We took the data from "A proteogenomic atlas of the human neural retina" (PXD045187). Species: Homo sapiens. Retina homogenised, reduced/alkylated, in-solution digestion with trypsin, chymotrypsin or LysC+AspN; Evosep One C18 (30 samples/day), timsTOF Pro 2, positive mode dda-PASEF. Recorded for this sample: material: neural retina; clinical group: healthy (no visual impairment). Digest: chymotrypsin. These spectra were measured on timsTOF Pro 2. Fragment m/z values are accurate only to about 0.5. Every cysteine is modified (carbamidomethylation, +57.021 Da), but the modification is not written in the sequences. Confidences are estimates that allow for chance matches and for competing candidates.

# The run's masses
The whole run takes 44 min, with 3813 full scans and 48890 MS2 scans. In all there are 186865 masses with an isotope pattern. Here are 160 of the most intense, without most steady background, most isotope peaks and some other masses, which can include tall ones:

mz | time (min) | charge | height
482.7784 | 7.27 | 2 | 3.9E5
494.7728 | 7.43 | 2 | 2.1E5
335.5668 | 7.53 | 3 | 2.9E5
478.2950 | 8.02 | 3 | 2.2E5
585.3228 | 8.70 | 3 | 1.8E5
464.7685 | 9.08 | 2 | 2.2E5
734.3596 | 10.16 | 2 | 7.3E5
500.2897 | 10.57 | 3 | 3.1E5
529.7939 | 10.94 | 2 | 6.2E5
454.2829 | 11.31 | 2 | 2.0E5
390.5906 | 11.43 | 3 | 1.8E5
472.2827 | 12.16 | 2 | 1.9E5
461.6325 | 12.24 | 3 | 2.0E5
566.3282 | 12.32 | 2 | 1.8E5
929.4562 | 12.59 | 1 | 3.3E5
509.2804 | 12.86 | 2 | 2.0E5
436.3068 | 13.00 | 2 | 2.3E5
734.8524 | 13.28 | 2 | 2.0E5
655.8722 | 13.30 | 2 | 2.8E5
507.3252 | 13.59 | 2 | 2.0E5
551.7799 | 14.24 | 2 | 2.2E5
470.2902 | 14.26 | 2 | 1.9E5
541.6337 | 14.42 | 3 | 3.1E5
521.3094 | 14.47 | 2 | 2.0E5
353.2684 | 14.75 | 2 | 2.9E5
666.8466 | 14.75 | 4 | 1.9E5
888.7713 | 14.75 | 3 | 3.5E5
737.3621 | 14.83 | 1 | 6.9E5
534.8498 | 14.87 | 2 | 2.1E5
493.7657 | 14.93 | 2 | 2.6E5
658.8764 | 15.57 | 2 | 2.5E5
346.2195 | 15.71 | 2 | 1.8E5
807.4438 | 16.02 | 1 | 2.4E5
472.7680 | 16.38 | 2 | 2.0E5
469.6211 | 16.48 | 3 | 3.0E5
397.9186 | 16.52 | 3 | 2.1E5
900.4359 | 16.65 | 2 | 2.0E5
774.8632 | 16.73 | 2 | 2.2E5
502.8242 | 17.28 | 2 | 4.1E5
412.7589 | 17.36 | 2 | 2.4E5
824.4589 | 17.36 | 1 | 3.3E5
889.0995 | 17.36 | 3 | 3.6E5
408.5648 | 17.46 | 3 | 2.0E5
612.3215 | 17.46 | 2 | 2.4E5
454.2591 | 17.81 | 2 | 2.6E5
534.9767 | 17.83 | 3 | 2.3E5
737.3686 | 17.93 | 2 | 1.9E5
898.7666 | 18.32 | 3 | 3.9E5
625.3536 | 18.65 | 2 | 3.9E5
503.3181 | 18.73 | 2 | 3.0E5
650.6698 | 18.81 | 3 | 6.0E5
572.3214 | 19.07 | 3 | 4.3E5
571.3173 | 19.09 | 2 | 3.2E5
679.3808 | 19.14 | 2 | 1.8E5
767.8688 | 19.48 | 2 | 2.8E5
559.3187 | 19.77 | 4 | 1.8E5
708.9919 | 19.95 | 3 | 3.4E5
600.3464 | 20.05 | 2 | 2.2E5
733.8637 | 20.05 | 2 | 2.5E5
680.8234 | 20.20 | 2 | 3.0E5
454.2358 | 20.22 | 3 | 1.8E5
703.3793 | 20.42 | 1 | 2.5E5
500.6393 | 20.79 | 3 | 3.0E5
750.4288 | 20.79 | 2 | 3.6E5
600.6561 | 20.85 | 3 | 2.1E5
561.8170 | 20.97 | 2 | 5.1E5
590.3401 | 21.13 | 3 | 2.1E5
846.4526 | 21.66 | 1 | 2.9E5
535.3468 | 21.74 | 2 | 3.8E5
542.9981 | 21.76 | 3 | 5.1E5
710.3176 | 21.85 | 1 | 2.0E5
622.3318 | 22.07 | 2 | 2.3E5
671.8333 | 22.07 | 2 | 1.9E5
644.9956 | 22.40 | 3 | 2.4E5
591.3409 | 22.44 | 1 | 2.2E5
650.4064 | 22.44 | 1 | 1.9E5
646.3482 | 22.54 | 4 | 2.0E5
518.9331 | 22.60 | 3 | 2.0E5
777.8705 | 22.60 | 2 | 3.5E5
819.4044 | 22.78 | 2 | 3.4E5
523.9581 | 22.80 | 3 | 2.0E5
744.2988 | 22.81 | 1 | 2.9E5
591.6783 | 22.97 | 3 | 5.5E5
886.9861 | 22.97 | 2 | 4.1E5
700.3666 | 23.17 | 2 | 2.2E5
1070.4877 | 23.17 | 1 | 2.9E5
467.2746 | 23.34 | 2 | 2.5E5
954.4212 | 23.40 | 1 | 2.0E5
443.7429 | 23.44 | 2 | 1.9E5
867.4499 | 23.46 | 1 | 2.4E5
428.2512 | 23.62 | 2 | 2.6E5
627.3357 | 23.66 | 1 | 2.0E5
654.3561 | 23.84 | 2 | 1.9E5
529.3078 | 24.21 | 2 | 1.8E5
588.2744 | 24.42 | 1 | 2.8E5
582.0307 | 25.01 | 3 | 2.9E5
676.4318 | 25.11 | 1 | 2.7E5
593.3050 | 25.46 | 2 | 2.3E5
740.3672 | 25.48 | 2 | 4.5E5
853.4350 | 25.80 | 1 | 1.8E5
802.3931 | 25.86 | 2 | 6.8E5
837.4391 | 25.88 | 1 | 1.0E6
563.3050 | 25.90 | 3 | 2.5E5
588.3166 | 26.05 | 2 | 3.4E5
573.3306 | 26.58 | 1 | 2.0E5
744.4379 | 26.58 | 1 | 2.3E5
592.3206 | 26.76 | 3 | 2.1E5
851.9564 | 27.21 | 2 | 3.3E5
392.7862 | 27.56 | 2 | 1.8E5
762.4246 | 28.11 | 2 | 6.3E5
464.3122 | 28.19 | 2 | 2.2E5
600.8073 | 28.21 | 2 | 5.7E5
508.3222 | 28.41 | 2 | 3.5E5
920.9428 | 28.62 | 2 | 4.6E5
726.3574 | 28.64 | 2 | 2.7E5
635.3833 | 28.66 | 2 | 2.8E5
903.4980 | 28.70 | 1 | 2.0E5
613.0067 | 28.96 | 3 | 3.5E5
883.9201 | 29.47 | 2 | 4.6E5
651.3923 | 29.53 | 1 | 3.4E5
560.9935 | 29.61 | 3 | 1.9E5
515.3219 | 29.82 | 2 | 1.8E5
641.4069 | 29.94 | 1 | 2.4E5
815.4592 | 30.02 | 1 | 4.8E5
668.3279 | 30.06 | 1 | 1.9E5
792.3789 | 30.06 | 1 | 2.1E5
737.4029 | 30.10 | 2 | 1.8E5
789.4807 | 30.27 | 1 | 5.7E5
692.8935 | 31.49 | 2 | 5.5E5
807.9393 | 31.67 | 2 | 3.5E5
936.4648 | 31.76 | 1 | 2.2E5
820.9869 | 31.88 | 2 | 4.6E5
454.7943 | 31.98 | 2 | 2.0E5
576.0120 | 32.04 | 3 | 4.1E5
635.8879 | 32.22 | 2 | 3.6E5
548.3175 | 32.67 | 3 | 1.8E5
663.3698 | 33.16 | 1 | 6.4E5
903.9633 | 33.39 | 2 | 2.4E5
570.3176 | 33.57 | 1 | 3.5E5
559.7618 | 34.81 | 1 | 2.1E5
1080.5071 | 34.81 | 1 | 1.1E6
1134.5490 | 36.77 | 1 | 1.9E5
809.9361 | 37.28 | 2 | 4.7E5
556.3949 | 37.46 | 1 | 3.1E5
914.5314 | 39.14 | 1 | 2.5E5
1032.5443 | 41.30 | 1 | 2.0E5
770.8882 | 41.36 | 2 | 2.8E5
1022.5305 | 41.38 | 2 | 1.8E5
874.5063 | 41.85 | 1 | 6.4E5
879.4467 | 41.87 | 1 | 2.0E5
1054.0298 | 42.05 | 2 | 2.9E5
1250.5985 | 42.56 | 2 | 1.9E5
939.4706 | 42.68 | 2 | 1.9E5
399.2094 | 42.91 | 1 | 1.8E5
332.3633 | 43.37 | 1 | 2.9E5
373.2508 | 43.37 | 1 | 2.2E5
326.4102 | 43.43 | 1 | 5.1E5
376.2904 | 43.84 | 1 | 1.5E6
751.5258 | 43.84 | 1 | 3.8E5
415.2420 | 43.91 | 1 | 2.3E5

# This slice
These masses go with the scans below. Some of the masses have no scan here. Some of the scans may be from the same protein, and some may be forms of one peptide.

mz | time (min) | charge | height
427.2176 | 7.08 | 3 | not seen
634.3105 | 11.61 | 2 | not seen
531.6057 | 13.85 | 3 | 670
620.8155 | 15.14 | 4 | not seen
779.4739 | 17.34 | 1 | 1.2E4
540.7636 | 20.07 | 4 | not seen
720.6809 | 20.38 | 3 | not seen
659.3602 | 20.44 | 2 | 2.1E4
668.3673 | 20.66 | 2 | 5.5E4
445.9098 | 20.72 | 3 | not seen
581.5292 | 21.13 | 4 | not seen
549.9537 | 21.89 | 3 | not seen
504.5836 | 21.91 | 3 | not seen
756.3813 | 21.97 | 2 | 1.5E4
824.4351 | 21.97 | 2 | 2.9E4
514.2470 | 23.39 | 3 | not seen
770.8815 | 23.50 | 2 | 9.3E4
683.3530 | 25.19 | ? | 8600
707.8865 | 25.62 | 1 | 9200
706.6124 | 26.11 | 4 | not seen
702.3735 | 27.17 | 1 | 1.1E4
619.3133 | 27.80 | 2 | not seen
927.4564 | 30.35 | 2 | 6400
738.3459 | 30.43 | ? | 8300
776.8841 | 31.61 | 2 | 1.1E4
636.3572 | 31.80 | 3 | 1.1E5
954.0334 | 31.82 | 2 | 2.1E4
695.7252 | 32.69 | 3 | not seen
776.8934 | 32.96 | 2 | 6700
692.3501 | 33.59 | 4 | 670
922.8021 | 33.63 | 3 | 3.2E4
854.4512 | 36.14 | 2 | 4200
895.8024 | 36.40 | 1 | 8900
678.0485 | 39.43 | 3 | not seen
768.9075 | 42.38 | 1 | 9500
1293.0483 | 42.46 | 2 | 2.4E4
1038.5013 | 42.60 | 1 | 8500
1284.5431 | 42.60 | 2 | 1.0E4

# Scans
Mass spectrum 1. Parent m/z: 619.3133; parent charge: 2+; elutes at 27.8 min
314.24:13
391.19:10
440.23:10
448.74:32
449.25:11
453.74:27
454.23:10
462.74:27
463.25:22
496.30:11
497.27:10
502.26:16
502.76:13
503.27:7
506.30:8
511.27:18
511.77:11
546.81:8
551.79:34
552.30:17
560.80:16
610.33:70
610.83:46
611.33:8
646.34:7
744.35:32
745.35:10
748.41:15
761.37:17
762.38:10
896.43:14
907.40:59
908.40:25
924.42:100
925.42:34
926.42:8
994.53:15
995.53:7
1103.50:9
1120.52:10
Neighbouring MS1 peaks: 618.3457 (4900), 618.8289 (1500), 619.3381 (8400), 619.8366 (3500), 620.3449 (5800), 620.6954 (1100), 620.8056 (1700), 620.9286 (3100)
Identified fragments: y3 +PVV = 314.24; y6 +RDY = 748.41; y8 +FV = 994.53; b3 +QDF = 391.19; b5 +VR = 646.34; b6 +D = 761.37; b7 +Y = 924.42; b7^2 = 462.74; b8^2 +P = 511.27; b9 +V = 1120.52; b9^2 = 560.80; b6-NH3 = 744.35; b7-NH3 = 907.40; b9-NH3 = 1103.50; a7 = 896.43; p-H2O^2 = 610.33; b6-NH3+i = 745.35; b6+i = 762.38; b7-NH3+i = 908.40; b7+i = 925.42; y8+i = 995.53
Putative IDs:
1. QDFVRDYPVV (0.99)

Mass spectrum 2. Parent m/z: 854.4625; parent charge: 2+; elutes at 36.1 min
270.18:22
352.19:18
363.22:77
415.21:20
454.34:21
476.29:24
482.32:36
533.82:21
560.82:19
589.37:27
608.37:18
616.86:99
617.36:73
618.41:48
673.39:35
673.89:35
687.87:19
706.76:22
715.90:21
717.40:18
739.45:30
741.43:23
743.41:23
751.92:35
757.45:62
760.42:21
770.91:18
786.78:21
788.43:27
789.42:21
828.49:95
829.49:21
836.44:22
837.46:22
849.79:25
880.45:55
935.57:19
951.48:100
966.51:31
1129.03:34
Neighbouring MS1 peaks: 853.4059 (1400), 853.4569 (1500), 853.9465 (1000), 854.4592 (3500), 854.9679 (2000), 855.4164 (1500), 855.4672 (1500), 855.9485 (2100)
Identified fragments: y4 = 363.22; y5 +I = 476.29; y6 +L = 589.37; y8 +PA = 757.45; y9 +A = 828.49; b3 +VDH = 352.19; b8 = 880.45; b9 +A = 951.48; b12^2 +PAL = 616.86; b13^2 +I = 673.39; b15^2 +SS = 760.42; y8-H2O or a7 = 739.45; y9+i = 829.49
Putative IDs:
1. VDHINSTIAPALISSGL (0.99)

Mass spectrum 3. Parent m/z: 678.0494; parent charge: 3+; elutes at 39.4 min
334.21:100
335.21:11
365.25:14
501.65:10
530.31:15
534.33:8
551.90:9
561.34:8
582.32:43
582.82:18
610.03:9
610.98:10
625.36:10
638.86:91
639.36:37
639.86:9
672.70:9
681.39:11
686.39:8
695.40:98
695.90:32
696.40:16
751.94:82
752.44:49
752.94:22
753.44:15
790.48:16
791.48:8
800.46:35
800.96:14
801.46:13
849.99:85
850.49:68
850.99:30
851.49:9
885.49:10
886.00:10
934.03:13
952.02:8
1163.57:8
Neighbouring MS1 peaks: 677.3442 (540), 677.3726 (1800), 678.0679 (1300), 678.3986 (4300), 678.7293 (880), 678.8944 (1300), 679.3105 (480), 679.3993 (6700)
Identified fragments: y3 +PAF = 334.21; y5 +PV = 530.31; b7 = 790.48; b11 = 1163.57; b11^2 = 582.32; b12^2 +L = 638.86; b13^2 +I = 695.40; b14^2 +L = 751.94; b14^3 = 501.65; b15^2 +P = 800.46; b15^3 = 534.33; b16^2 +V = 849.99; b18^2 +PA = 934.03; y6-H2O = 625.36; b13-H2O^2 = 686.39
Putative IDs:
1. RHIAQLAGNSDLILPVPAF (0.90)

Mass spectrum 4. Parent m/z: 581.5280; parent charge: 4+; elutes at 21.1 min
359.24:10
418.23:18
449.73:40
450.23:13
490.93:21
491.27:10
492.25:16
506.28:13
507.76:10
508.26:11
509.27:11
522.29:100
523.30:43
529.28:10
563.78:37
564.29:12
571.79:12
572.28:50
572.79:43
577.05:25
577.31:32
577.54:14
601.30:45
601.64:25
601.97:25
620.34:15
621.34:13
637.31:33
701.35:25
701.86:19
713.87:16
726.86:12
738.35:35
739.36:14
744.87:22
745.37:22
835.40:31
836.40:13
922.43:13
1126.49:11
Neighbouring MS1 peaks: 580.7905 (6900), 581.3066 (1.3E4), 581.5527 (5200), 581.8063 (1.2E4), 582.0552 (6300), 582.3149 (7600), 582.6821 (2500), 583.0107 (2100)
Identified fragments: y4 = 522.29; y5 +D = 637.31; y6 +T = 738.35; y7 +P = 835.40; y8 +S = 922.43; b4 = 492.25; b5 +K = 620.34; b7^2 +YD = 449.73; b8^2 +L = 506.28; b9 +D = 1126.49; b9^2 = 563.78; b11^2 +FK = 701.35; b12^2 +S = 744.87; b13^3 +P = 529.28; b15^3 +TD = 601.30; b3-NH3 or y7^2 = 418.23; p-H2O^4 = 577.31; y4+i = 523.30; y6+i = 739.36; y7+i = 836.40
Putative IDs:
1. YRDGKYDLDFKSPTDPSRY (0.99)

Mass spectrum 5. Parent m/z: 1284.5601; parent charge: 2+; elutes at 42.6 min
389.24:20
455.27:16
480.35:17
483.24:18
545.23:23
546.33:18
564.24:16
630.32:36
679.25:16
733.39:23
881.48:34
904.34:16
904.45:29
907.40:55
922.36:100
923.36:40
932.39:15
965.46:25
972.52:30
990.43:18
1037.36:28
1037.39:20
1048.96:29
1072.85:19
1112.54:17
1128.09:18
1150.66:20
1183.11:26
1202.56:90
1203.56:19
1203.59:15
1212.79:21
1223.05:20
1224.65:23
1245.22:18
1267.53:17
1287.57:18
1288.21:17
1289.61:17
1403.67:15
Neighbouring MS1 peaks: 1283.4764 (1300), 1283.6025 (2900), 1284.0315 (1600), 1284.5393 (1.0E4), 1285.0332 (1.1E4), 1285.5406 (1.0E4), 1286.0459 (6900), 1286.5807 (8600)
Identified fragments: y7 = 922.36; y8 +D = 1037.36; y17^2 = 1048.96; b7 = 907.40; b10 +PVV = 1202.56; b11 +S = 1289.61; y4-H2O = 545.23; y7-H2O = 904.34; b4-H2O = 455.27; y7+i = 923.36; b10+i = 1203.56
Putative IDs:
1. [Gln->pyro-Glu]-QDFVRDYPVVSIEDPFDQDDW (0.90)

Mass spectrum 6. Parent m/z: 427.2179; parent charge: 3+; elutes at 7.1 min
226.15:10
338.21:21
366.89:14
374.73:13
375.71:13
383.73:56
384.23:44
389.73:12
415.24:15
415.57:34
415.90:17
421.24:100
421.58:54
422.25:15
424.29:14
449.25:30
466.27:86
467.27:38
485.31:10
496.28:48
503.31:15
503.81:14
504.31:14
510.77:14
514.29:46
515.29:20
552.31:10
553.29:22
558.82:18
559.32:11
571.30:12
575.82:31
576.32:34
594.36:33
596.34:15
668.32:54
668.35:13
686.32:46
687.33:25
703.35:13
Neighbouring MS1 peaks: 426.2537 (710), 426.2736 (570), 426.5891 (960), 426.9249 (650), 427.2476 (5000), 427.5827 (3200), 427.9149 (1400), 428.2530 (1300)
Identified fragments: y2 +RY = 338.21; y3 +Q = 466.27; y4 +K = 594.36; y6^2 +GD = 383.73; y9^2 +LRD = 575.82; b4 = 514.29; b5 +G = 571.30; b6 +D = 686.32; y3-NH3 = 449.25; b4-H2O = 496.28; b5-H2O = 553.29; b6-H2O = 668.35; p-H2O^3 = 421.24; b4+i = 515.29; b6+i = 687.33
Putative IDs:
1. ELRDGDKQRY (0.99)

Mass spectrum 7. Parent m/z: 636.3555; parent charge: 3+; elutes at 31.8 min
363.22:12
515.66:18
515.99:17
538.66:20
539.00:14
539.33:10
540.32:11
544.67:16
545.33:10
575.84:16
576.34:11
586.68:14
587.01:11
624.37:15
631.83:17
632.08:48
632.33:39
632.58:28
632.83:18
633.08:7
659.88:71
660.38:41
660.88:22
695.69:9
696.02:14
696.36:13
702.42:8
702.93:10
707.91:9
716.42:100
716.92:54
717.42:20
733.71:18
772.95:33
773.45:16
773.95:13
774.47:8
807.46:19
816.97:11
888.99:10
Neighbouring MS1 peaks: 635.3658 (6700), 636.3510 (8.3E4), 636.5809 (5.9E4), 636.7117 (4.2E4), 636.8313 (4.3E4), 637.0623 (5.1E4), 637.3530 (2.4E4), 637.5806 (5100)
Relative to scan 2, the neutral mass is about 199.13 Da heavier. Recurring here: scan 2's y4. Shifted by that mass, divided by the ion's charge: that scan's b12^2 to 716.42 (b14^2 here), b13^2 to 772.95 (b15^2 here).
Identified fragments: y4 = 363.22; y7 +ALI = 660.38; b10^2 = 540.32; b11^2 +A = 575.84; b12^2 +P = 624.37; b13^2 +A = 659.88; b14^2 +L = 716.42; b15^2 +I = 772.95
Putative IDs:
1. KAVDHINSTIAPALISSGL (0.90)

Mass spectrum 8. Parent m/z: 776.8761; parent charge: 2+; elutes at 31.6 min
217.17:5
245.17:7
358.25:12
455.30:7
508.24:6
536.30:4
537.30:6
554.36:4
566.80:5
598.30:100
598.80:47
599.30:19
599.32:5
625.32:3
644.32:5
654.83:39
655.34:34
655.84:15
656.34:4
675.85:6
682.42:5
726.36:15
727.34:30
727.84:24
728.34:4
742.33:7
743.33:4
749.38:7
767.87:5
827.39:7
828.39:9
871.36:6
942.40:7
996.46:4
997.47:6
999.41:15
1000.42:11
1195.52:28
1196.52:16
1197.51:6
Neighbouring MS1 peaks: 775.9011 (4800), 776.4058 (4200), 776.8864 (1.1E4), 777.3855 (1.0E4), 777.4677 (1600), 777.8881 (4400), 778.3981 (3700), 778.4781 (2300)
Identified fragments: y4 = 508.24; y5 +F = 655.34; y6 +S = 742.33; y7 +E = 871.36; y8 +A = 942.40; y9 +G = 999.41; y11 +PV = 1195.52; y11^2 = 598.30; y12^2 +L = 654.83; b2 +MI = 245.17; b3 +L = 358.25; b4 +P = 455.30; b5 +V = 554.36; b7 +GA = 682.42; b5-H2O = 536.30; b5-NH3 = 537.30; a2 = 217.17; p-H2O^2 = 767.87; y6+i = 743.33; y9+i = 1000.42; y11+i = 1196.52
Putative IDs:
1. MILPVGAESFRDAM[Oxidation] (0.99)

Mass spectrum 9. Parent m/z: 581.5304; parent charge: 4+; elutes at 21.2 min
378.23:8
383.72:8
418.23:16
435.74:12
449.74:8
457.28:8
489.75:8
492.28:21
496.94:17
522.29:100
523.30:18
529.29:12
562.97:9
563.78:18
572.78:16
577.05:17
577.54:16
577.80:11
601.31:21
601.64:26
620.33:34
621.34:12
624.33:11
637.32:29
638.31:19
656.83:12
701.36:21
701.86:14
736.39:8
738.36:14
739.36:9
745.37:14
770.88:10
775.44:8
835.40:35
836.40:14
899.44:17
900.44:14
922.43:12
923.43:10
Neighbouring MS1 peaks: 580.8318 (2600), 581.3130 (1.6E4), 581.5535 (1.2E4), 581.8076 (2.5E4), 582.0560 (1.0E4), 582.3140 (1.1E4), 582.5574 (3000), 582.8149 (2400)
The same precursor as scan 4 and at about the same time. Recurring here: that scan's b7^2, b9^2, b11^2, y4, y5, y6, y7 and y8.
Identified fragments: y4 = 522.29; y5 +D = 637.32; y6 +T = 738.36; y7 +P = 835.40; y8 +S = 922.43; y11^2 +DFK = 656.83; y13^2 +DL = 770.88; b4 = 492.28; b5 +K = 620.33; b7^2 +YD = 449.74; b9^2 +LD = 563.78; b11^2 +FK = 701.36; b3-NH3 or y7^2 = 418.23; p-H2O^4 = 577.05; y4+i = 523.30; b5+i = 621.34; y7+i = 836.40
Putative IDs:
1. YRDGKYDLDFKSPTDPSRY (0.99)

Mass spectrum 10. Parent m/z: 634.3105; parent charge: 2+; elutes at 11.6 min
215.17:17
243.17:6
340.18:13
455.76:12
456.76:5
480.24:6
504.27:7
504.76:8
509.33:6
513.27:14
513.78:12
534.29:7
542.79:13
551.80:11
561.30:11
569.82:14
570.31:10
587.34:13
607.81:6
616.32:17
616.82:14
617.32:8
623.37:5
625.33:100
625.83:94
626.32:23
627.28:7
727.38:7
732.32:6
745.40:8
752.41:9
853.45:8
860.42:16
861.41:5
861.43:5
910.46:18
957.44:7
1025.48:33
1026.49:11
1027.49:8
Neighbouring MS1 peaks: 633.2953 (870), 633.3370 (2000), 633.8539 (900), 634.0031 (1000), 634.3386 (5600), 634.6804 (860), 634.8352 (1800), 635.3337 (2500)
Identified fragments: y4 = 509.33; y5 +N = 623.37; y6 +E = 752.41; y7 +T = 853.45; y8 +G = 910.46; y8^2 = 455.76; y9 +D = 1025.48; y9^2 = 513.27; y10^2 +L = 569.82; b2 +EL = 243.17; b10^2 = 551.80; y9-H2O^2 = 504.27; b3-H2O = 340.18; b9-NH3 = 957.44; a2 = 215.17; p-H2O^2 = 625.33; y9+i = 1026.49
Putative IDs:
1. ELDGTENKSKF (0.99)

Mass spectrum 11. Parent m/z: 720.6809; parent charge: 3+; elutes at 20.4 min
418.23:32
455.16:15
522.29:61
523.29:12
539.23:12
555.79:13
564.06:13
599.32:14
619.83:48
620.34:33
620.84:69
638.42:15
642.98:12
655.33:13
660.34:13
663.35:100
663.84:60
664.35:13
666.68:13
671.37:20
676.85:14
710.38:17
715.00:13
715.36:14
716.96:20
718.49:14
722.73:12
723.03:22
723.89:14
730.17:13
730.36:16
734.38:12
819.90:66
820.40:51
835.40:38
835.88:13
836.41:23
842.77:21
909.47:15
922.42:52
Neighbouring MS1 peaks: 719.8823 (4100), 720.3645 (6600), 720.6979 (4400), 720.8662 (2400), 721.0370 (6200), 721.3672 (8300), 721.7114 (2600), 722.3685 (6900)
Against scan 4, this peptide measures about 163.06 Da lighter. The peaks in common include that scan's y4, y7 and y8. Moved by the same mass, divided by the ion's charge: scan 4's b11^2 to 619.83 (b10^2 here), b12^2 to 663.35 (b11^2 here).
Identified fragments: y4 = 522.29; y7 +PTD = 835.40; y7^2 = 418.23; y8 +S = 922.42; y10^2 +FK = 599.32; b5 = 620.34; b9^2 = 555.79; b10^2 +K = 619.83; b11^2 +S = 663.35; b14^2 +PTD = 819.90; p-H2O^3 = 715.00; y4+i = 523.29
Putative IDs:
1. RDGKYDLDFKSPTDPSRY (0.90)

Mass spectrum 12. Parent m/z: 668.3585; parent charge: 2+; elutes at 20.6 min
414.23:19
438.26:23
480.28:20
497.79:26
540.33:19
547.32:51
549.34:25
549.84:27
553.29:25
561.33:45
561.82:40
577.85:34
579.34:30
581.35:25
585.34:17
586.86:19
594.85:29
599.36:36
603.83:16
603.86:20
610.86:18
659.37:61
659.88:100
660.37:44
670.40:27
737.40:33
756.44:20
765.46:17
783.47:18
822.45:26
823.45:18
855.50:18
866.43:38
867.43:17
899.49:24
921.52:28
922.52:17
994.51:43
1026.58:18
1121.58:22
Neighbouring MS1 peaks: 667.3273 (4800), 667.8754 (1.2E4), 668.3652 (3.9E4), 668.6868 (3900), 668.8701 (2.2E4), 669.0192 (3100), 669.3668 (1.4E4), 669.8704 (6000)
Identified fragments: y4 = 438.26; y5 +D = 553.29; y7 +AI = 737.40; y8 +E = 866.43; y9 +K = 994.51; y9^2 = 497.79; y10^2 +V = 547.32; y11^2 +L = 603.86; b5 = 599.36; b6 +A = 670.40; b7 +I = 783.47; b9 +DK = 1026.58; b10^2 +A = 549.34; b11^2 +G = 577.85; b5-H2O = 581.35; b7-H2O = 765.46; p-H2O^2 = 659.37; y8+i = 867.43
Putative IDs:
1. ELVKEAIDKAGY (0.99)

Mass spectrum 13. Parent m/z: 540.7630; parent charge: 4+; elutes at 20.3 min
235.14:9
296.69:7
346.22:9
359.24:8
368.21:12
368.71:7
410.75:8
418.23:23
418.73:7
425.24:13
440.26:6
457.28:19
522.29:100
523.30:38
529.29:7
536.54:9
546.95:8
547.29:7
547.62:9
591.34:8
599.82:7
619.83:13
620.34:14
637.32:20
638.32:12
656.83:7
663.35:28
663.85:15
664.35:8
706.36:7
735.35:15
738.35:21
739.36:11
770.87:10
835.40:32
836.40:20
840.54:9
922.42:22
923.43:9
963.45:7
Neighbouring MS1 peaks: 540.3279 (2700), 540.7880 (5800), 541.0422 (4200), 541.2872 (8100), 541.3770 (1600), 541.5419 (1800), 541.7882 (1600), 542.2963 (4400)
Same neutral mass as scan 11, in a different charge state and at about the same time. The peaks in common include that scan's b5, b10^2, b11^2, y4, y7, y7^2 and y8.
Identified fragments: y3 +SRY = 425.24; y4 +P = 522.29; y5 +D = 637.32; y6 +T = 738.35; y7 +P = 835.40; y7^2 = 418.23; y8 +S = 922.42; y11^2 +DFK = 656.83; y13^2 +DL = 770.87; b4 = 457.28; b5 +Y = 620.34; b6 +D = 735.35; b6^2 = 368.21; b8 +LD = 963.45; b10^2 +FK = 619.83; b11^2 +S = 663.35; b4-NH3 = 440.26; p-H2O^4 = 536.54; y4+i = 523.30; y6+i = 739.36; y7+i = 836.40; y8+i = 923.43
Putative IDs:
1. RDGKYDLDFKSPTDPSRY (0.99)

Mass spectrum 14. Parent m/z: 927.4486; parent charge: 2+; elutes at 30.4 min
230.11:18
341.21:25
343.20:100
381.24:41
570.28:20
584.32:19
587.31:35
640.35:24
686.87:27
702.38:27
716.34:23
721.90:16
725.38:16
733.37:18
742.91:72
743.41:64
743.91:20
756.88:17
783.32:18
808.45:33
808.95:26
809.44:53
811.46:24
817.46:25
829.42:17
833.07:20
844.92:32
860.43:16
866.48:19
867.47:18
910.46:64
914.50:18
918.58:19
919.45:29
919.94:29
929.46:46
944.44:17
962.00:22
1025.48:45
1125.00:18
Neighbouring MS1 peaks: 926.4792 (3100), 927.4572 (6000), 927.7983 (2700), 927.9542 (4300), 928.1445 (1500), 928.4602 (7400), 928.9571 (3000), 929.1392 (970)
Relative to scan 10, this peptide measures about 586.28 Da heavier. Shared peaks include that scan's y8 and y9. Moved by the same mass, divided by the ion's charge: scan 10's b2 to 829.42 (b7 here), b10^2 to 844.92 (b15^2 here).
Identified fragments: y3 +SKF = 381.24; y8 = 910.46; y9 +D = 1025.48; b2 +DN = 230.11; b3 +L = 343.20; b5 +ML = 587.31; b6 +E = 716.34; b7 +L = 829.42; b8 +D = 944.44; b15^2 = 844.92; b5-NH3 = 570.28; b7-H2O = 811.46; p-H2O^2 = 918.58
Putative IDs:
1. DNLMLELDGTENKSKF (0.99)

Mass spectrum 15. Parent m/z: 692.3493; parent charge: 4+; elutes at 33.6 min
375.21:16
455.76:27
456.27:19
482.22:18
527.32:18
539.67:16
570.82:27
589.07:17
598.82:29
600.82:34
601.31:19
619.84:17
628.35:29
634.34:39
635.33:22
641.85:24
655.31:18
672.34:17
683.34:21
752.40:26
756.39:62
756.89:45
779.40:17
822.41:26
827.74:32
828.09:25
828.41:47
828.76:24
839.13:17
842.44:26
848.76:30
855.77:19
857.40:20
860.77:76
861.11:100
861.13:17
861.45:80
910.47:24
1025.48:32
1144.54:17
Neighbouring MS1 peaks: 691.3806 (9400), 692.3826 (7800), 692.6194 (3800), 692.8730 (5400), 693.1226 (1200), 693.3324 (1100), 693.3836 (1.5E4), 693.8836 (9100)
Relative to scan 10, this peptide measures about 1498.76 Da heavier. Recurring here: scan 10's y6, y8, y8^2 and y9.
Identified fragments: y6 = 752.40; y8 +GT = 910.47; y8^2 = 455.76; y9 +D = 1025.48; y11^2 +EL = 634.34; y13^2 +ML = 756.39; y21^3 = 827.74; b6 = 672.34; b11^2 = 628.35; b6-NH3 = 655.31; y22^3 or y15-H2O^2 = 861.11
Putative IDs:
1. SVVEQEKLDNLMLELDGTENKSKF (0.90)

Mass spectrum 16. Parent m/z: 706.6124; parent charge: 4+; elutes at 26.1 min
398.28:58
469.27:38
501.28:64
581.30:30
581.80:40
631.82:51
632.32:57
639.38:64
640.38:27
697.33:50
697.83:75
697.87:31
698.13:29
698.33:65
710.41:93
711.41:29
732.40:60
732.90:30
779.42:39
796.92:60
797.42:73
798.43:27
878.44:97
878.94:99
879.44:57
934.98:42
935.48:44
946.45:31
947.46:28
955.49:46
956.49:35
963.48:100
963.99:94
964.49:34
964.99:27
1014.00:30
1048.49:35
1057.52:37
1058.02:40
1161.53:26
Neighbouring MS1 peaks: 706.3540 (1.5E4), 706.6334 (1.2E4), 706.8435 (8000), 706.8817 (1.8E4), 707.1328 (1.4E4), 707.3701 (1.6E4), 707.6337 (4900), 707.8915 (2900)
Identified fragments: y13^2 = 796.92; y14^2 +Y = 878.44; y15^2 +I = 935.48; y16^2 +G = 963.48; y17^2 +T = 1014.00; y18^2 +S = 1057.52; b4 = 398.28; b7 +PSG = 639.38; b8 +A = 710.41; b9 +S = 797.42; b11 +TG = 955.49; b9-H2O = 779.42; b7+i = 640.38; b8+i = 711.41; b9+i = 798.43; b11+i = 956.49
Putative IDs:
1. RAAVPSGASTGIYEALELRDGDKQRY (0.90)

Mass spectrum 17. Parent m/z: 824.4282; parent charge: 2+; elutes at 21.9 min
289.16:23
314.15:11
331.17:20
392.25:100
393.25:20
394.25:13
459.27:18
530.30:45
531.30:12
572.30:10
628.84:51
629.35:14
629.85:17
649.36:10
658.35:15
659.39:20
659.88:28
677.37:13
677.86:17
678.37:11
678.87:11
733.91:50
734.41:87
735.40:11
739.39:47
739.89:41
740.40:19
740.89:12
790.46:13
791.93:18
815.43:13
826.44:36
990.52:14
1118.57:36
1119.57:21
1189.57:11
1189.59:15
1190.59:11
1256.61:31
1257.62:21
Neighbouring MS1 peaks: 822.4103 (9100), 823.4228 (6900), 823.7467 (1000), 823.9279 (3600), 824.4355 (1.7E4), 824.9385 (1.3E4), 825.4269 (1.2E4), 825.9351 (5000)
Identified fragments: y3 +PLY = 392.25; y6 +REL = 790.46; y8 +AE = 990.52; y10 +GA = 1118.57; y11 +A = 1189.59; y12^2 +K = 659.39; y13^2 +C = 739.39; b3 +AVC = 331.17; b4 +K = 459.27; b5 +A = 530.30; b7 +GA = 658.35; b11^2 = 572.30; b12 +L = 1256.61; b12^2 = 628.84; b13^2 +P = 677.37; b14^2 +L = 733.91; b3-NH3 = 314.15; p-H2O^2 = 815.43; y3+i = 393.25; b5+i = 531.30; y10+i = 1119.57; y11+i = 1190.59; b12+i = 1257.62
Putative IDs:
1. AVCKAGAAERELPLY (0.99)

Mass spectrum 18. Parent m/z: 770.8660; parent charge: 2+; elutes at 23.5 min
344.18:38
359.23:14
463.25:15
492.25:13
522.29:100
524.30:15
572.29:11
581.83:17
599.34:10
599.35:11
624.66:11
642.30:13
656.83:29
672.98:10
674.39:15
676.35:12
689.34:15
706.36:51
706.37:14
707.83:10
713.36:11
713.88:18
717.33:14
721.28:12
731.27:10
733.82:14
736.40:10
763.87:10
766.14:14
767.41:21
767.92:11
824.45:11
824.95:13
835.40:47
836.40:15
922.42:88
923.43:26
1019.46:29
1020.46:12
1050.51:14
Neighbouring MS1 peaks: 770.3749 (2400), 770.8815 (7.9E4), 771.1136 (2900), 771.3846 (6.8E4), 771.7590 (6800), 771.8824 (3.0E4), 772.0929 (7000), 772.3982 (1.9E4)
Compared with scan 11, this peptide measures about 619.30 Da lighter. The peaks in common include that scan's y4, y7, y8 and y10^2.
Identified fragments: y4 = 522.29; y7 +PTD = 835.40; y8 +S = 922.42; y9 +K = 1050.51; y10^2 +F = 599.35; y11^2 +D = 656.83; y12^2 +L = 713.36; b3 +DLD = 344.18; b6 +FKS = 706.36; b9 +PTD = 1019.46; y6-NH3 = 721.28; b6-NH3 = 689.34; a4 = 463.25; y7+i = 836.40; y8+i = 923.43; b9+i = 1020.46
Putative IDs:
1. DLDFKSPTDPSRY (0.99)

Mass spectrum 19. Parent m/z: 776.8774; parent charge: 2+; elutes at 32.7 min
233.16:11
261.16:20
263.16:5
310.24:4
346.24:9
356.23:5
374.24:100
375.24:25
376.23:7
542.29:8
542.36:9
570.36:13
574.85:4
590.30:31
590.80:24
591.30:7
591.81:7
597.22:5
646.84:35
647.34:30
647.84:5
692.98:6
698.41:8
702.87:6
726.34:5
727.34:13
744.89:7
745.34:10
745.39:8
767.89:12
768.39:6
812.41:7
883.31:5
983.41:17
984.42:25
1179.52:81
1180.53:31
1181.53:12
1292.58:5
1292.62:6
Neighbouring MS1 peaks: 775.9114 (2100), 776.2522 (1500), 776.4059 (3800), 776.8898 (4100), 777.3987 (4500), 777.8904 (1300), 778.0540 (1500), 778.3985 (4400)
Identified fragments: y6 = 726.34; y9 +GAE = 983.41; y11 +PV = 1179.52; y11^2 = 590.30; y12 +L = 1292.62; y12^2 = 646.84; b2 +M[Oxidation]I = 261.16; b3 +L = 374.24; b5 +PV = 570.36; b7 +GA = 698.41; b3-H2O = 356.23; a2 = 233.16; a3 = 346.24; a5 = 542.36; p-H2O^2 = 767.89; b3+i = 375.24; y11+i = 1180.53
Putative IDs:
1. M[Oxidation]ILPVGAESFRDAM (0.90)

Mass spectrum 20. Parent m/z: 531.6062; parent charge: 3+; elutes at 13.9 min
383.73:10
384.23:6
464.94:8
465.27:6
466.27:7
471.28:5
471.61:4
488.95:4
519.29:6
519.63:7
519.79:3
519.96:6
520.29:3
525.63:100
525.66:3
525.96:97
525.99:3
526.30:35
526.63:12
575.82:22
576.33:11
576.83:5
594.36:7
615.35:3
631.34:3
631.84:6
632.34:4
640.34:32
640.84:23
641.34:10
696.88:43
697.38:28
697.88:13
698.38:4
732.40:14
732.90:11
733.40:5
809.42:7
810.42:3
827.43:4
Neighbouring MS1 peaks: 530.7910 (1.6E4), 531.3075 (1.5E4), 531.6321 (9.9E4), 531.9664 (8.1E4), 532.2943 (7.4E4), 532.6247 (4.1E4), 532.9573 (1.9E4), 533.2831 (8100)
Against scan 6, the neutral mass is about 313.16 Da heavier. Recurring here: scan 6's y3, y4, y6^2 and y9^2. Moved by the same mass: scan 6's b4 to 827.43 (b7 here).
Identified fragments: y3 +QRY = 466.27; y4 +K = 594.36; y6^2 +GD = 383.73; y8^2 +RD = 519.29; y9^2 +L = 575.82; y10^2 +E = 640.34; y11^2 +L = 696.88; y11^3 = 464.94; y12^2 +A = 732.40; b7 = 827.43; p-H2O^3 = 525.63
Putative IDs:
1. EALELRDGDKQRY (0.99)

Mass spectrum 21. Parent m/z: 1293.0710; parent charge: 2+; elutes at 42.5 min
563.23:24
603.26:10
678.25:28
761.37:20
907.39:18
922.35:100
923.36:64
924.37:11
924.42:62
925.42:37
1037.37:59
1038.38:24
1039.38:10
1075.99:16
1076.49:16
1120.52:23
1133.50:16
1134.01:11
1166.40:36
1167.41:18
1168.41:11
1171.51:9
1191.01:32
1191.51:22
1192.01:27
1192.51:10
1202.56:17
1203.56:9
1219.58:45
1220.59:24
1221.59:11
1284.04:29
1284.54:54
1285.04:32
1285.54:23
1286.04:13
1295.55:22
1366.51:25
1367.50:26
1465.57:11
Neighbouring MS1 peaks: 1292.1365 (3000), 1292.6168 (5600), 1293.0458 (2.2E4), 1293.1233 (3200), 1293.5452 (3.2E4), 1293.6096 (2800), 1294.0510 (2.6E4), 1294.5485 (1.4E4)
Against scan 5, the neutral mass is about 17.02 Da heavier. Recurring here: that scan's y7 and y8. Shifted by that mass: scan 5's b7 to 924.37, b10 to 1219.58.
Identified fragments: y4 = 563.23; y5 +D = 678.25; y7 +PF = 922.35; y8 +D = 1037.37; y9 +E = 1166.40; y11 +SI = 1366.51; y12 +V = 1465.57; y19^2 = 1171.51; b6 = 761.37; b7 +Y = 924.37; b9 +PV = 1120.52; b10 +V = 1219.58; b18^2 = 1075.99; b19^2 +D = 1133.50; b20^2 +D = 1191.01; b7-NH3 = 907.39; b10-NH3 = 1202.56; p-H2O^2 = 1284.54; p-NH3^2 = 1285.04; y7+i = 923.36; y8+i = 1038.38; y9+i = 1167.41; b10-NH3+i = 1203.56; b10+i = 1220.59; y11+i = 1367.50
Putative IDs:
1. QDFVRDYPVVSIEDPFDQDDW (0.99)

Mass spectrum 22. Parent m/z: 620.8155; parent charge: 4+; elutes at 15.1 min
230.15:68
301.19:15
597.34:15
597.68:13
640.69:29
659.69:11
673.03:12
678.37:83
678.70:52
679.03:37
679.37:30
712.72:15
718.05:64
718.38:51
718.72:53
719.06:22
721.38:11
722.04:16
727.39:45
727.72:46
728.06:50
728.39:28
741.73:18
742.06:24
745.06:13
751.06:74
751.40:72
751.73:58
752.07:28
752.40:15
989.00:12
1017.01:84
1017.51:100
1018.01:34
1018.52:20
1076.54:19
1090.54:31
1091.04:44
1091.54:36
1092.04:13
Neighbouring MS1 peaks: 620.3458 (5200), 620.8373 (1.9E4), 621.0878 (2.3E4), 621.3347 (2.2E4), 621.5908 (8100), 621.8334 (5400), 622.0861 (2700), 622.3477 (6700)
Identified fragments: y2 +PN = 230.15; y3 +A = 301.19; y11 = 1076.54; b17^3 = 597.34; b18^3 +E = 640.69; b19^2 +G = 989.00; b19^3 = 659.69; b20^2 +G = 1017.51; b20^3 = 678.37; b21^2 +F = 1091.04; b21^3 = 727.72; b14-H2O^2 or b22^3 = 751.06
Putative IDs:
1. KGVIKDKYGKDATNVGDEGGFAPN (0.90)

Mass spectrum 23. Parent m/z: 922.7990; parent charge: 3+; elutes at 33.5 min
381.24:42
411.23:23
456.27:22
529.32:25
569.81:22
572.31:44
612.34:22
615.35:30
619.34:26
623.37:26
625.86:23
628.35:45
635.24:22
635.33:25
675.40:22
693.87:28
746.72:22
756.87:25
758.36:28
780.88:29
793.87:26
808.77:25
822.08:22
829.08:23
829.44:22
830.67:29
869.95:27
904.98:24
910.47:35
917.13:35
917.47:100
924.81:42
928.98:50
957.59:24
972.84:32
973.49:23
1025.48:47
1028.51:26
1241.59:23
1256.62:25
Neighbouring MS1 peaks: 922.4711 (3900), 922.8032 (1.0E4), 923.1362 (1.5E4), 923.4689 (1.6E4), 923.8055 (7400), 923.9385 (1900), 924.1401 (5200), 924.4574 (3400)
Same neutral mass as scan 15, in a different charge state and at about the same time. Shared peaks include scan 15's b11^2, y8 and y9.
Identified fragments: y3 +SKF = 381.24; y5 +NK = 623.37; y8 +GTE = 910.47; y9 +D = 1025.48; y10^2 +L = 569.81; y15^2 = 869.95; y21^2 = 1241.59; b9 = 1028.51; b11^2 +NL = 628.35; b12^2 +M = 693.87; b16^2 = 928.98; b17^2 +G = 957.59; p-H2O^3 = 917.13
Putative IDs:
1. SVVEQEKLDNLMLELDGTENKSKF (0.90)

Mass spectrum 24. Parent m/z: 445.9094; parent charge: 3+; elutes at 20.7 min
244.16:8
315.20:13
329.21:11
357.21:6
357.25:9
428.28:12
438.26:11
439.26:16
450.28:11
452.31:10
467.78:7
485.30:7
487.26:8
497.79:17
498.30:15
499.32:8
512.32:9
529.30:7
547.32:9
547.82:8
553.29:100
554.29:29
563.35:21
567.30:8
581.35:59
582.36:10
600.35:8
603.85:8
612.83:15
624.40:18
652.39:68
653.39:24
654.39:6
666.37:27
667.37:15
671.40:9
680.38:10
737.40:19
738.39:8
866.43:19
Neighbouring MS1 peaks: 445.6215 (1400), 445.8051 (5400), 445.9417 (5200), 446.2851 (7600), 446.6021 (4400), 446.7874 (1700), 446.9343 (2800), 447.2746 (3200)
Same neutral mass as scan 12, at another charge and at about the same time. Recurring here: that scan's y4, y5, y7, y8, y9^2, y10^2 and y11^2.
Identified fragments: y4 = 438.26; y5 +D = 553.29; y6 +I = 666.37; y7 +A = 737.40; y8 +E = 866.43; y9^2 +K = 497.79; y10^2 +V = 547.32; y11^2 +L = 603.85; b4-H2O = 452.31; b5-H2O = 581.35; b6-H2O = 652.39; y5+i = 554.29; b6-H2O+i = 653.39; y6+i = 667.37; y7+i = 738.39
Putative IDs:
1. ELVKEAIDKAGY (0.99)

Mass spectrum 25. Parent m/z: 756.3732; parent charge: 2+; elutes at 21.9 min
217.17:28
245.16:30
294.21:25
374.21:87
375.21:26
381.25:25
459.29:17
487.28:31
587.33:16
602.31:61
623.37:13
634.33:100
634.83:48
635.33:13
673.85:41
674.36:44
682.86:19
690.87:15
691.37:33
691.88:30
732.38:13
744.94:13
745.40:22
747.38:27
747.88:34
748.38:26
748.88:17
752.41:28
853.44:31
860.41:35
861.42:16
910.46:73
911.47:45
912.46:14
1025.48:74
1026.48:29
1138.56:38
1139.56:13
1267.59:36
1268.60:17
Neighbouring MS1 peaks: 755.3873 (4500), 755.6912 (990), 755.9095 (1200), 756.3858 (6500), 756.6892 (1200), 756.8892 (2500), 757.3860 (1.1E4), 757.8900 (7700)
Identified fragments: y2 +KF = 294.21; y3 +S = 381.25; y5 +NK = 623.37; y6 +E = 752.41; y7 +T = 853.44; y8 +G = 910.46; y9 +D = 1025.48; y10 +L = 1138.56; y11 +E = 1267.59; y11^2 = 634.33; y12^2 +L = 690.87; b2 +ML = 245.16; b3 +E = 374.21; b4 +L = 487.28; b5 +D = 602.31; b12^2 = 673.85; a2 = 217.17; a4 = 459.29; a7 = 732.38; p-H2O^2 = 747.38; b3+i = 375.21; y8+i = 911.47; y9+i = 1026.48; y10+i = 1139.56; y11+i = 1268.60
Putative IDs:
1. MLELDGTENKSKF (0.50)
2. MIELDGTENKSKF (0.50)

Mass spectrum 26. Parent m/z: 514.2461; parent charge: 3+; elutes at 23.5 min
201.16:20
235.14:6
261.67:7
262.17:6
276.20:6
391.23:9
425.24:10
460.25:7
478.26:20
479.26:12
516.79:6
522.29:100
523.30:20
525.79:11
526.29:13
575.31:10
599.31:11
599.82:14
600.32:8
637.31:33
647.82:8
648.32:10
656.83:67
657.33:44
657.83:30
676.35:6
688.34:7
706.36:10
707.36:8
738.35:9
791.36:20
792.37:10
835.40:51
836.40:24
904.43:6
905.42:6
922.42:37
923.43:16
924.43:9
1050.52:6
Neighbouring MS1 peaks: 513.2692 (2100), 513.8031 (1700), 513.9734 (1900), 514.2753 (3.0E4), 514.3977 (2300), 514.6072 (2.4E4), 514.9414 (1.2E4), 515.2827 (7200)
The same neutral mass as scan 18, in a different charge state and at about the same time. Recurring here: that scan's b6, y4, y7, y8, y9, y10^2 and y11^2.
Identified fragments: y3 +SRY = 425.24; y4 +P = 522.29; y4^2 = 261.67; y5 +D = 637.31; y6 +T = 738.35; y7 +P = 835.40; y8 +S = 922.42; y9 +K = 1050.52; y9^2 = 525.79; y10^2 +F = 599.31; y11^2 +D = 656.83; b6 = 706.36; b8 +PT = 904.43; y9-H2O^2 = 516.79; y11-H2O^2 = 647.82; b6-H2O = 688.34; a2 = 201.16; y4+i = 523.30; y7+i = 836.40; y8+i = 923.43
Putative IDs:
1. DLDFKSPTDPSRY (0.99)

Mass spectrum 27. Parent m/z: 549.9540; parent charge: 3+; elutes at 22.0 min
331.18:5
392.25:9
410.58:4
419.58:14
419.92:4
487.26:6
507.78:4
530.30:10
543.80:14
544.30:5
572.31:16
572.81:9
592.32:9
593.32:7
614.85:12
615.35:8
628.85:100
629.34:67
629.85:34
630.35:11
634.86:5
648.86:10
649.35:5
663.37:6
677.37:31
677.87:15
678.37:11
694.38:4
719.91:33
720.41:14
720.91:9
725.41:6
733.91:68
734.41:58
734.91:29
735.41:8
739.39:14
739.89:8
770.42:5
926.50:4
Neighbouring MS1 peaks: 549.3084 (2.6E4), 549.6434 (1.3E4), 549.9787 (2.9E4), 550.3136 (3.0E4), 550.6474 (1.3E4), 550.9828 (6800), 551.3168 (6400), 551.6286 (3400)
The same neutral mass as scan 17, in a different charge state and at about the same time. Recurring here: scan 17's b3, b5, b11^2, b12^2, b13^2, b14^2, y3 and y13^2.
Identified fragments: y3 +PLY = 392.25; y13^2 = 739.39; b3 +AVC = 331.18; b5 +KA = 530.30; b10^2 = 507.78; b11^2 +E = 572.31; b12^2 +L = 628.85; b12^3 = 419.58; b13^2 +P = 677.37; b14^2 +L = 733.91
Putative IDs:
1. AVCKAGAAERELPLY (0.99)

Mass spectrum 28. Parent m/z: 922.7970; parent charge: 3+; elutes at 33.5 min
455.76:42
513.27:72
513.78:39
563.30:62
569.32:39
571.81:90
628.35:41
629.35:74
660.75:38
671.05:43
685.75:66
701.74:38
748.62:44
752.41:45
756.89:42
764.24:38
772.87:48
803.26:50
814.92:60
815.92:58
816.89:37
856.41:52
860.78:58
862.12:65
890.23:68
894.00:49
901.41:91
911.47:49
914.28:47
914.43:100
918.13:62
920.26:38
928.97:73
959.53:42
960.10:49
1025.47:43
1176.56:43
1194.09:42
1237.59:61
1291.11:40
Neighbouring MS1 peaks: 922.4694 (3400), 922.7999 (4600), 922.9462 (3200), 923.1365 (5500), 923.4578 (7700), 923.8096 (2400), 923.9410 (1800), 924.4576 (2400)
The same neutral mass as scan 15, at another charge and at about the same time. Recurring here: that scan's b11^2, y6 and y9.
Identified fragments: y6 = 752.41; y9 +DGT = 1025.47; y20^2 = 1176.56; y22^2 +VE = 1291.11; y23^3 +V = 894.00; b10^2 = 571.81; b11^2 +L = 628.35; b14^2 +MLE = 814.92; b16^2 +LD = 928.97; b21^2 = 1194.09; b22^2 or b11-H2O = 1237.59
Putative IDs:
1. SVVEQEKLDNLMLELDGTENKSKF (0.90)

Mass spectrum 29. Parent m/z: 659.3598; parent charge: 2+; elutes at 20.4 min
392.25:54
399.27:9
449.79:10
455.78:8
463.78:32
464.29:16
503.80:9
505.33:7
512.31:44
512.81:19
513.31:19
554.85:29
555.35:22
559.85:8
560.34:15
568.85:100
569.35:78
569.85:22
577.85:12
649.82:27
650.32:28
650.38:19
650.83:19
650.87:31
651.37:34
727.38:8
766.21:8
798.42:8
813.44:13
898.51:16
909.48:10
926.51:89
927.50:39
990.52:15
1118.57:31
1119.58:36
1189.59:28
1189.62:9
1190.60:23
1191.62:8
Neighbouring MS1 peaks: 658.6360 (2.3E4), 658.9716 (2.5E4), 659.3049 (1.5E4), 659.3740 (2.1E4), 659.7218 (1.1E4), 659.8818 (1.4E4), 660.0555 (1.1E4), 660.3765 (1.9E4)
Against scan 27, this peptide measures about 330.14 Da lighter. Shared peaks include that scan's y3. Shifted by that mass, divided by the ion's charge: scan 27's b12^2 to 463.78 (b9^2 here), b13^2 to 512.31 (b10^2 here), b14^2 to 568.85 (b11^2 here).
Identified fragments: y3 +PLY = 392.25; y4 +L = 505.33; y8 = 990.52; y10 +GA = 1118.57; y11 +A = 1189.59; b5 = 399.27; b8 +ERE = 813.44; b9 +L = 926.51; b9^2 = 463.78; b10^2 +P = 512.31; b11^2 +L = 568.85; b9-NH3 = 909.48; b11-NH3 = 1119.58; a9 = 898.51; y10^2 or b11-H2O^2 = 559.85; p-H2O^2 = 650.32; b9+i = 927.50
Putative IDs:
1. KAGAAERELPLY (0.99)

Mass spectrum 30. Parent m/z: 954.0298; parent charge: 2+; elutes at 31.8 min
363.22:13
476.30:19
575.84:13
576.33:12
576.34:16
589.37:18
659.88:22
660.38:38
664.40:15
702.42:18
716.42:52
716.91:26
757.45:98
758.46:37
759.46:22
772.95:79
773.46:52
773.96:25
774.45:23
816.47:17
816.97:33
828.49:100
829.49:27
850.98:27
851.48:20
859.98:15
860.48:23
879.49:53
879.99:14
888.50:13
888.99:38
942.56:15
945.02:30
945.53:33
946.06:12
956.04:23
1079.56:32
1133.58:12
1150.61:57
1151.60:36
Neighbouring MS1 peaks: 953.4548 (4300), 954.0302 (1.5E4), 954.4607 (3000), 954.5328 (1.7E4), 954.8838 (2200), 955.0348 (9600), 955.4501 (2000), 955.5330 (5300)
Same neutral mass as scan 7, at another charge and at about the same time. Shared peaks include scan 7's b11^2, b13^2, b14^2, b15^2, y4 and y7.
Identified fragments: y4 = 363.22; y5 +I = 476.30; y6 +L = 589.37; y7 +A = 660.38; y8 +P = 757.45; y9 +A = 828.49; b6 = 664.40; b10 = 1079.56; b11 +A = 1150.61; b11^2 = 575.84; b13^2 +PA = 659.88; b14^2 +L = 716.42; b15^2 +I = 772.95; b16^2 +S = 816.47; b17^2 +S = 859.98; b18^2 +G = 888.50; b11-NH3 = 1133.58; p-H2O^2 = 945.02; y8+i = 758.46; y9+i = 829.49; b11+i = 1151.60
Putative IDs:
1. KAVDHINSTIAPALISSGL (0.99)

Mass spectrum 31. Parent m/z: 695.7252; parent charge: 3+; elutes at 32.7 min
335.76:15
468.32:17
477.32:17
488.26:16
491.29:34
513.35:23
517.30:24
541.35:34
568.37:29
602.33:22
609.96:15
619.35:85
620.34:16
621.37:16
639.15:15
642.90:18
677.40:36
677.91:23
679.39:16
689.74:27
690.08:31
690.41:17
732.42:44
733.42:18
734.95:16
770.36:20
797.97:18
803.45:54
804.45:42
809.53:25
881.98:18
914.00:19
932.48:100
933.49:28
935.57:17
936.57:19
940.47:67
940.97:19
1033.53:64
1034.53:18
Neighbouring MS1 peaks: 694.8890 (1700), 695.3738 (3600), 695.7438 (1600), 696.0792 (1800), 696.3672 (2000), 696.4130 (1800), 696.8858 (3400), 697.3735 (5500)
Identified fragments: y4 = 491.29; y5 +Q = 619.35; y6 +I = 732.42; y7 +A = 803.45; y8 +E = 932.48; y9 +T = 1033.53; y9^2 = 517.30; y12^2 +GSV = 639.15; b5 = 568.37; b7 +QI = 809.53; b9^2 +GS = 477.32; b13^2 = 677.40; b15^2 +IQ = 797.97; y5-NH3 = 602.33; b6-NH3 = 679.39; b9-H2O = 935.57; b9-NH3 = 936.57; b9-H2O^2 = 468.32; p-H2O^3 = 690.08; y5+i = 620.34; y6+i = 733.42; y8+i = 933.49; y9+i = 1034.53
Putative IDs:
1. LLKVNQIGSVTEAIQACKL (0.99)

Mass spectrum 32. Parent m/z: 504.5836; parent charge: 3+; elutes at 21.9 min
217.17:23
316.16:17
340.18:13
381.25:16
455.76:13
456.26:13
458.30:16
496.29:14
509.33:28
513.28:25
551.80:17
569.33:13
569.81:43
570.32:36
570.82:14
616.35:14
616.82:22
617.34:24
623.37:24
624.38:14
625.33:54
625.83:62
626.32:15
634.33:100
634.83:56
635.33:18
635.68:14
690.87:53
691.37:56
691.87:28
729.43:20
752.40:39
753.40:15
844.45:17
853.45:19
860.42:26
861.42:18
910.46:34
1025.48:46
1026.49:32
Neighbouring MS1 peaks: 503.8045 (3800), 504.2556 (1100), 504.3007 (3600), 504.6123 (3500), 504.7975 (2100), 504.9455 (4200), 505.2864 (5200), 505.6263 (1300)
Identified fragments: y3 +SKF = 381.25; y4 +K = 509.33; y5 +N = 623.37; y6 +E = 752.40; y7 +T = 853.45; y8 +G = 910.46; y8^2 = 455.76; y9 +D = 1025.48; y9^2 = 513.28; y10^2 +L = 569.81; y11^2 +E = 634.33; y12^2 +L = 690.87; a2 = 217.17; y6+i = 753.40; y9+i = 1026.49
Putative IDs:
1. MLELDGTENKSKF (0.50)
2. MIELDGTENKSKF (0.50)

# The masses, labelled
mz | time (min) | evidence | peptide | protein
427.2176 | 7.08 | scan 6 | ELRDGDKQRY | ENO2
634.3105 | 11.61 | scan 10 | ELDGTENKSKF | ENO2 (or a close relative)
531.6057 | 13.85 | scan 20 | EALELRDGDKQRY | ENO2
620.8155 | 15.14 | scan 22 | KGVIKDKYGKDATNVGDEGGFAPN | ENO2
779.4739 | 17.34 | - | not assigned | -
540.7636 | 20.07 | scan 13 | RDGKYDLDFKSPTDPSRY | ENO2
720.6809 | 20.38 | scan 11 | RDGKYDLDFKSPTDPSRY | ENO2
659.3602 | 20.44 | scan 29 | KAGAAERELPLY | ENO2
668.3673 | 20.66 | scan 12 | ELVKEAIDKAGY | ENO2
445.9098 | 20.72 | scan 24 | ELVKEAIDKAGY | ENO2
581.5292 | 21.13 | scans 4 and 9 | YRDGKYDLDFKSPTDPSRY | ENO2
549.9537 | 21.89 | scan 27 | AVCKAGAAERELPLY | ENO2
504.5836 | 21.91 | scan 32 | MLELDGTENKSKF (I or L uncertain) | ENO2 (or a close relative)
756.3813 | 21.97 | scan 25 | MLELDGTENKSKF (I or L uncertain) | ENO2 (or a close relative)
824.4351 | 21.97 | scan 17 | AVCKAGAAERELPLY | ENO2
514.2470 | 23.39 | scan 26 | DLDFKSPTDPSRY | ENO2
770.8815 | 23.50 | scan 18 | DLDFKSPTDPSRY | ENO2
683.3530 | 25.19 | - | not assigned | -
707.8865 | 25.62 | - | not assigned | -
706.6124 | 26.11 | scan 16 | RAAVPSGASTGIYEALELRDGDKQRY | ENO2
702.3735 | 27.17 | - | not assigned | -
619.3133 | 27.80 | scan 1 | QDFVRDYPVV | ENO2
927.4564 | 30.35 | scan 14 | DNLMLELDGTENKSKF | ENO2
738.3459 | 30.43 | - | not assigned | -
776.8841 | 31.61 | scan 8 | MILPVGAESFRDAM[Oxidation] | ENO2
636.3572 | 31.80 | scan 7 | KAVDHINSTIAPALISSGL | ENO2
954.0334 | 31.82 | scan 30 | KAVDHINSTIAPALISSGL | ENO2
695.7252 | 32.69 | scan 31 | LLKVNQIGSVTEAIQACKL | ENO2
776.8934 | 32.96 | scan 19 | M[Oxidation]ILPVGAESFRDAM | ENO2
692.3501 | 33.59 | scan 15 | SVVEQEKLDNLMLELDGTENKSKF | ENO2
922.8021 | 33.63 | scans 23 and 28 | SVVEQEKLDNLMLELDGTENKSKF | ENO2
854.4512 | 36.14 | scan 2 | VDHINSTIAPALISSGL | ENO2
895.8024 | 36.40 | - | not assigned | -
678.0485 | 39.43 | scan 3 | RHIAQLAGNSDLILPVPAF | ENO2
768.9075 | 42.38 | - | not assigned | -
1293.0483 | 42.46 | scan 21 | QDFVRDYPVVSIEDPFDQDDW | ENO2
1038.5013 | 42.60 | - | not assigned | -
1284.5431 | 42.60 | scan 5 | [Gln->pyro-Glu]-QDFVRDYPVVSIEDPFDQDDW | ENO2

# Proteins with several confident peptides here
- Scans 1, 2, 3, 4, 5, 6, 7, 8, 9, 10, 11, 12, 13, 14, 15, 16, 17, 18, 19, 20, 21, 22, 23, 24, 25, 26, 27, 28, 29, 30, 31 and 32: 21 peptides of Gamma-enolase (ENO2, P09104). These scans cover residues 32-57, 64-106, 117-150, 169-182, 193-216, 225-236, 252-270, 281-301 and 341-359 of its 434 residues. 2 of the peptides could also come from a close relative.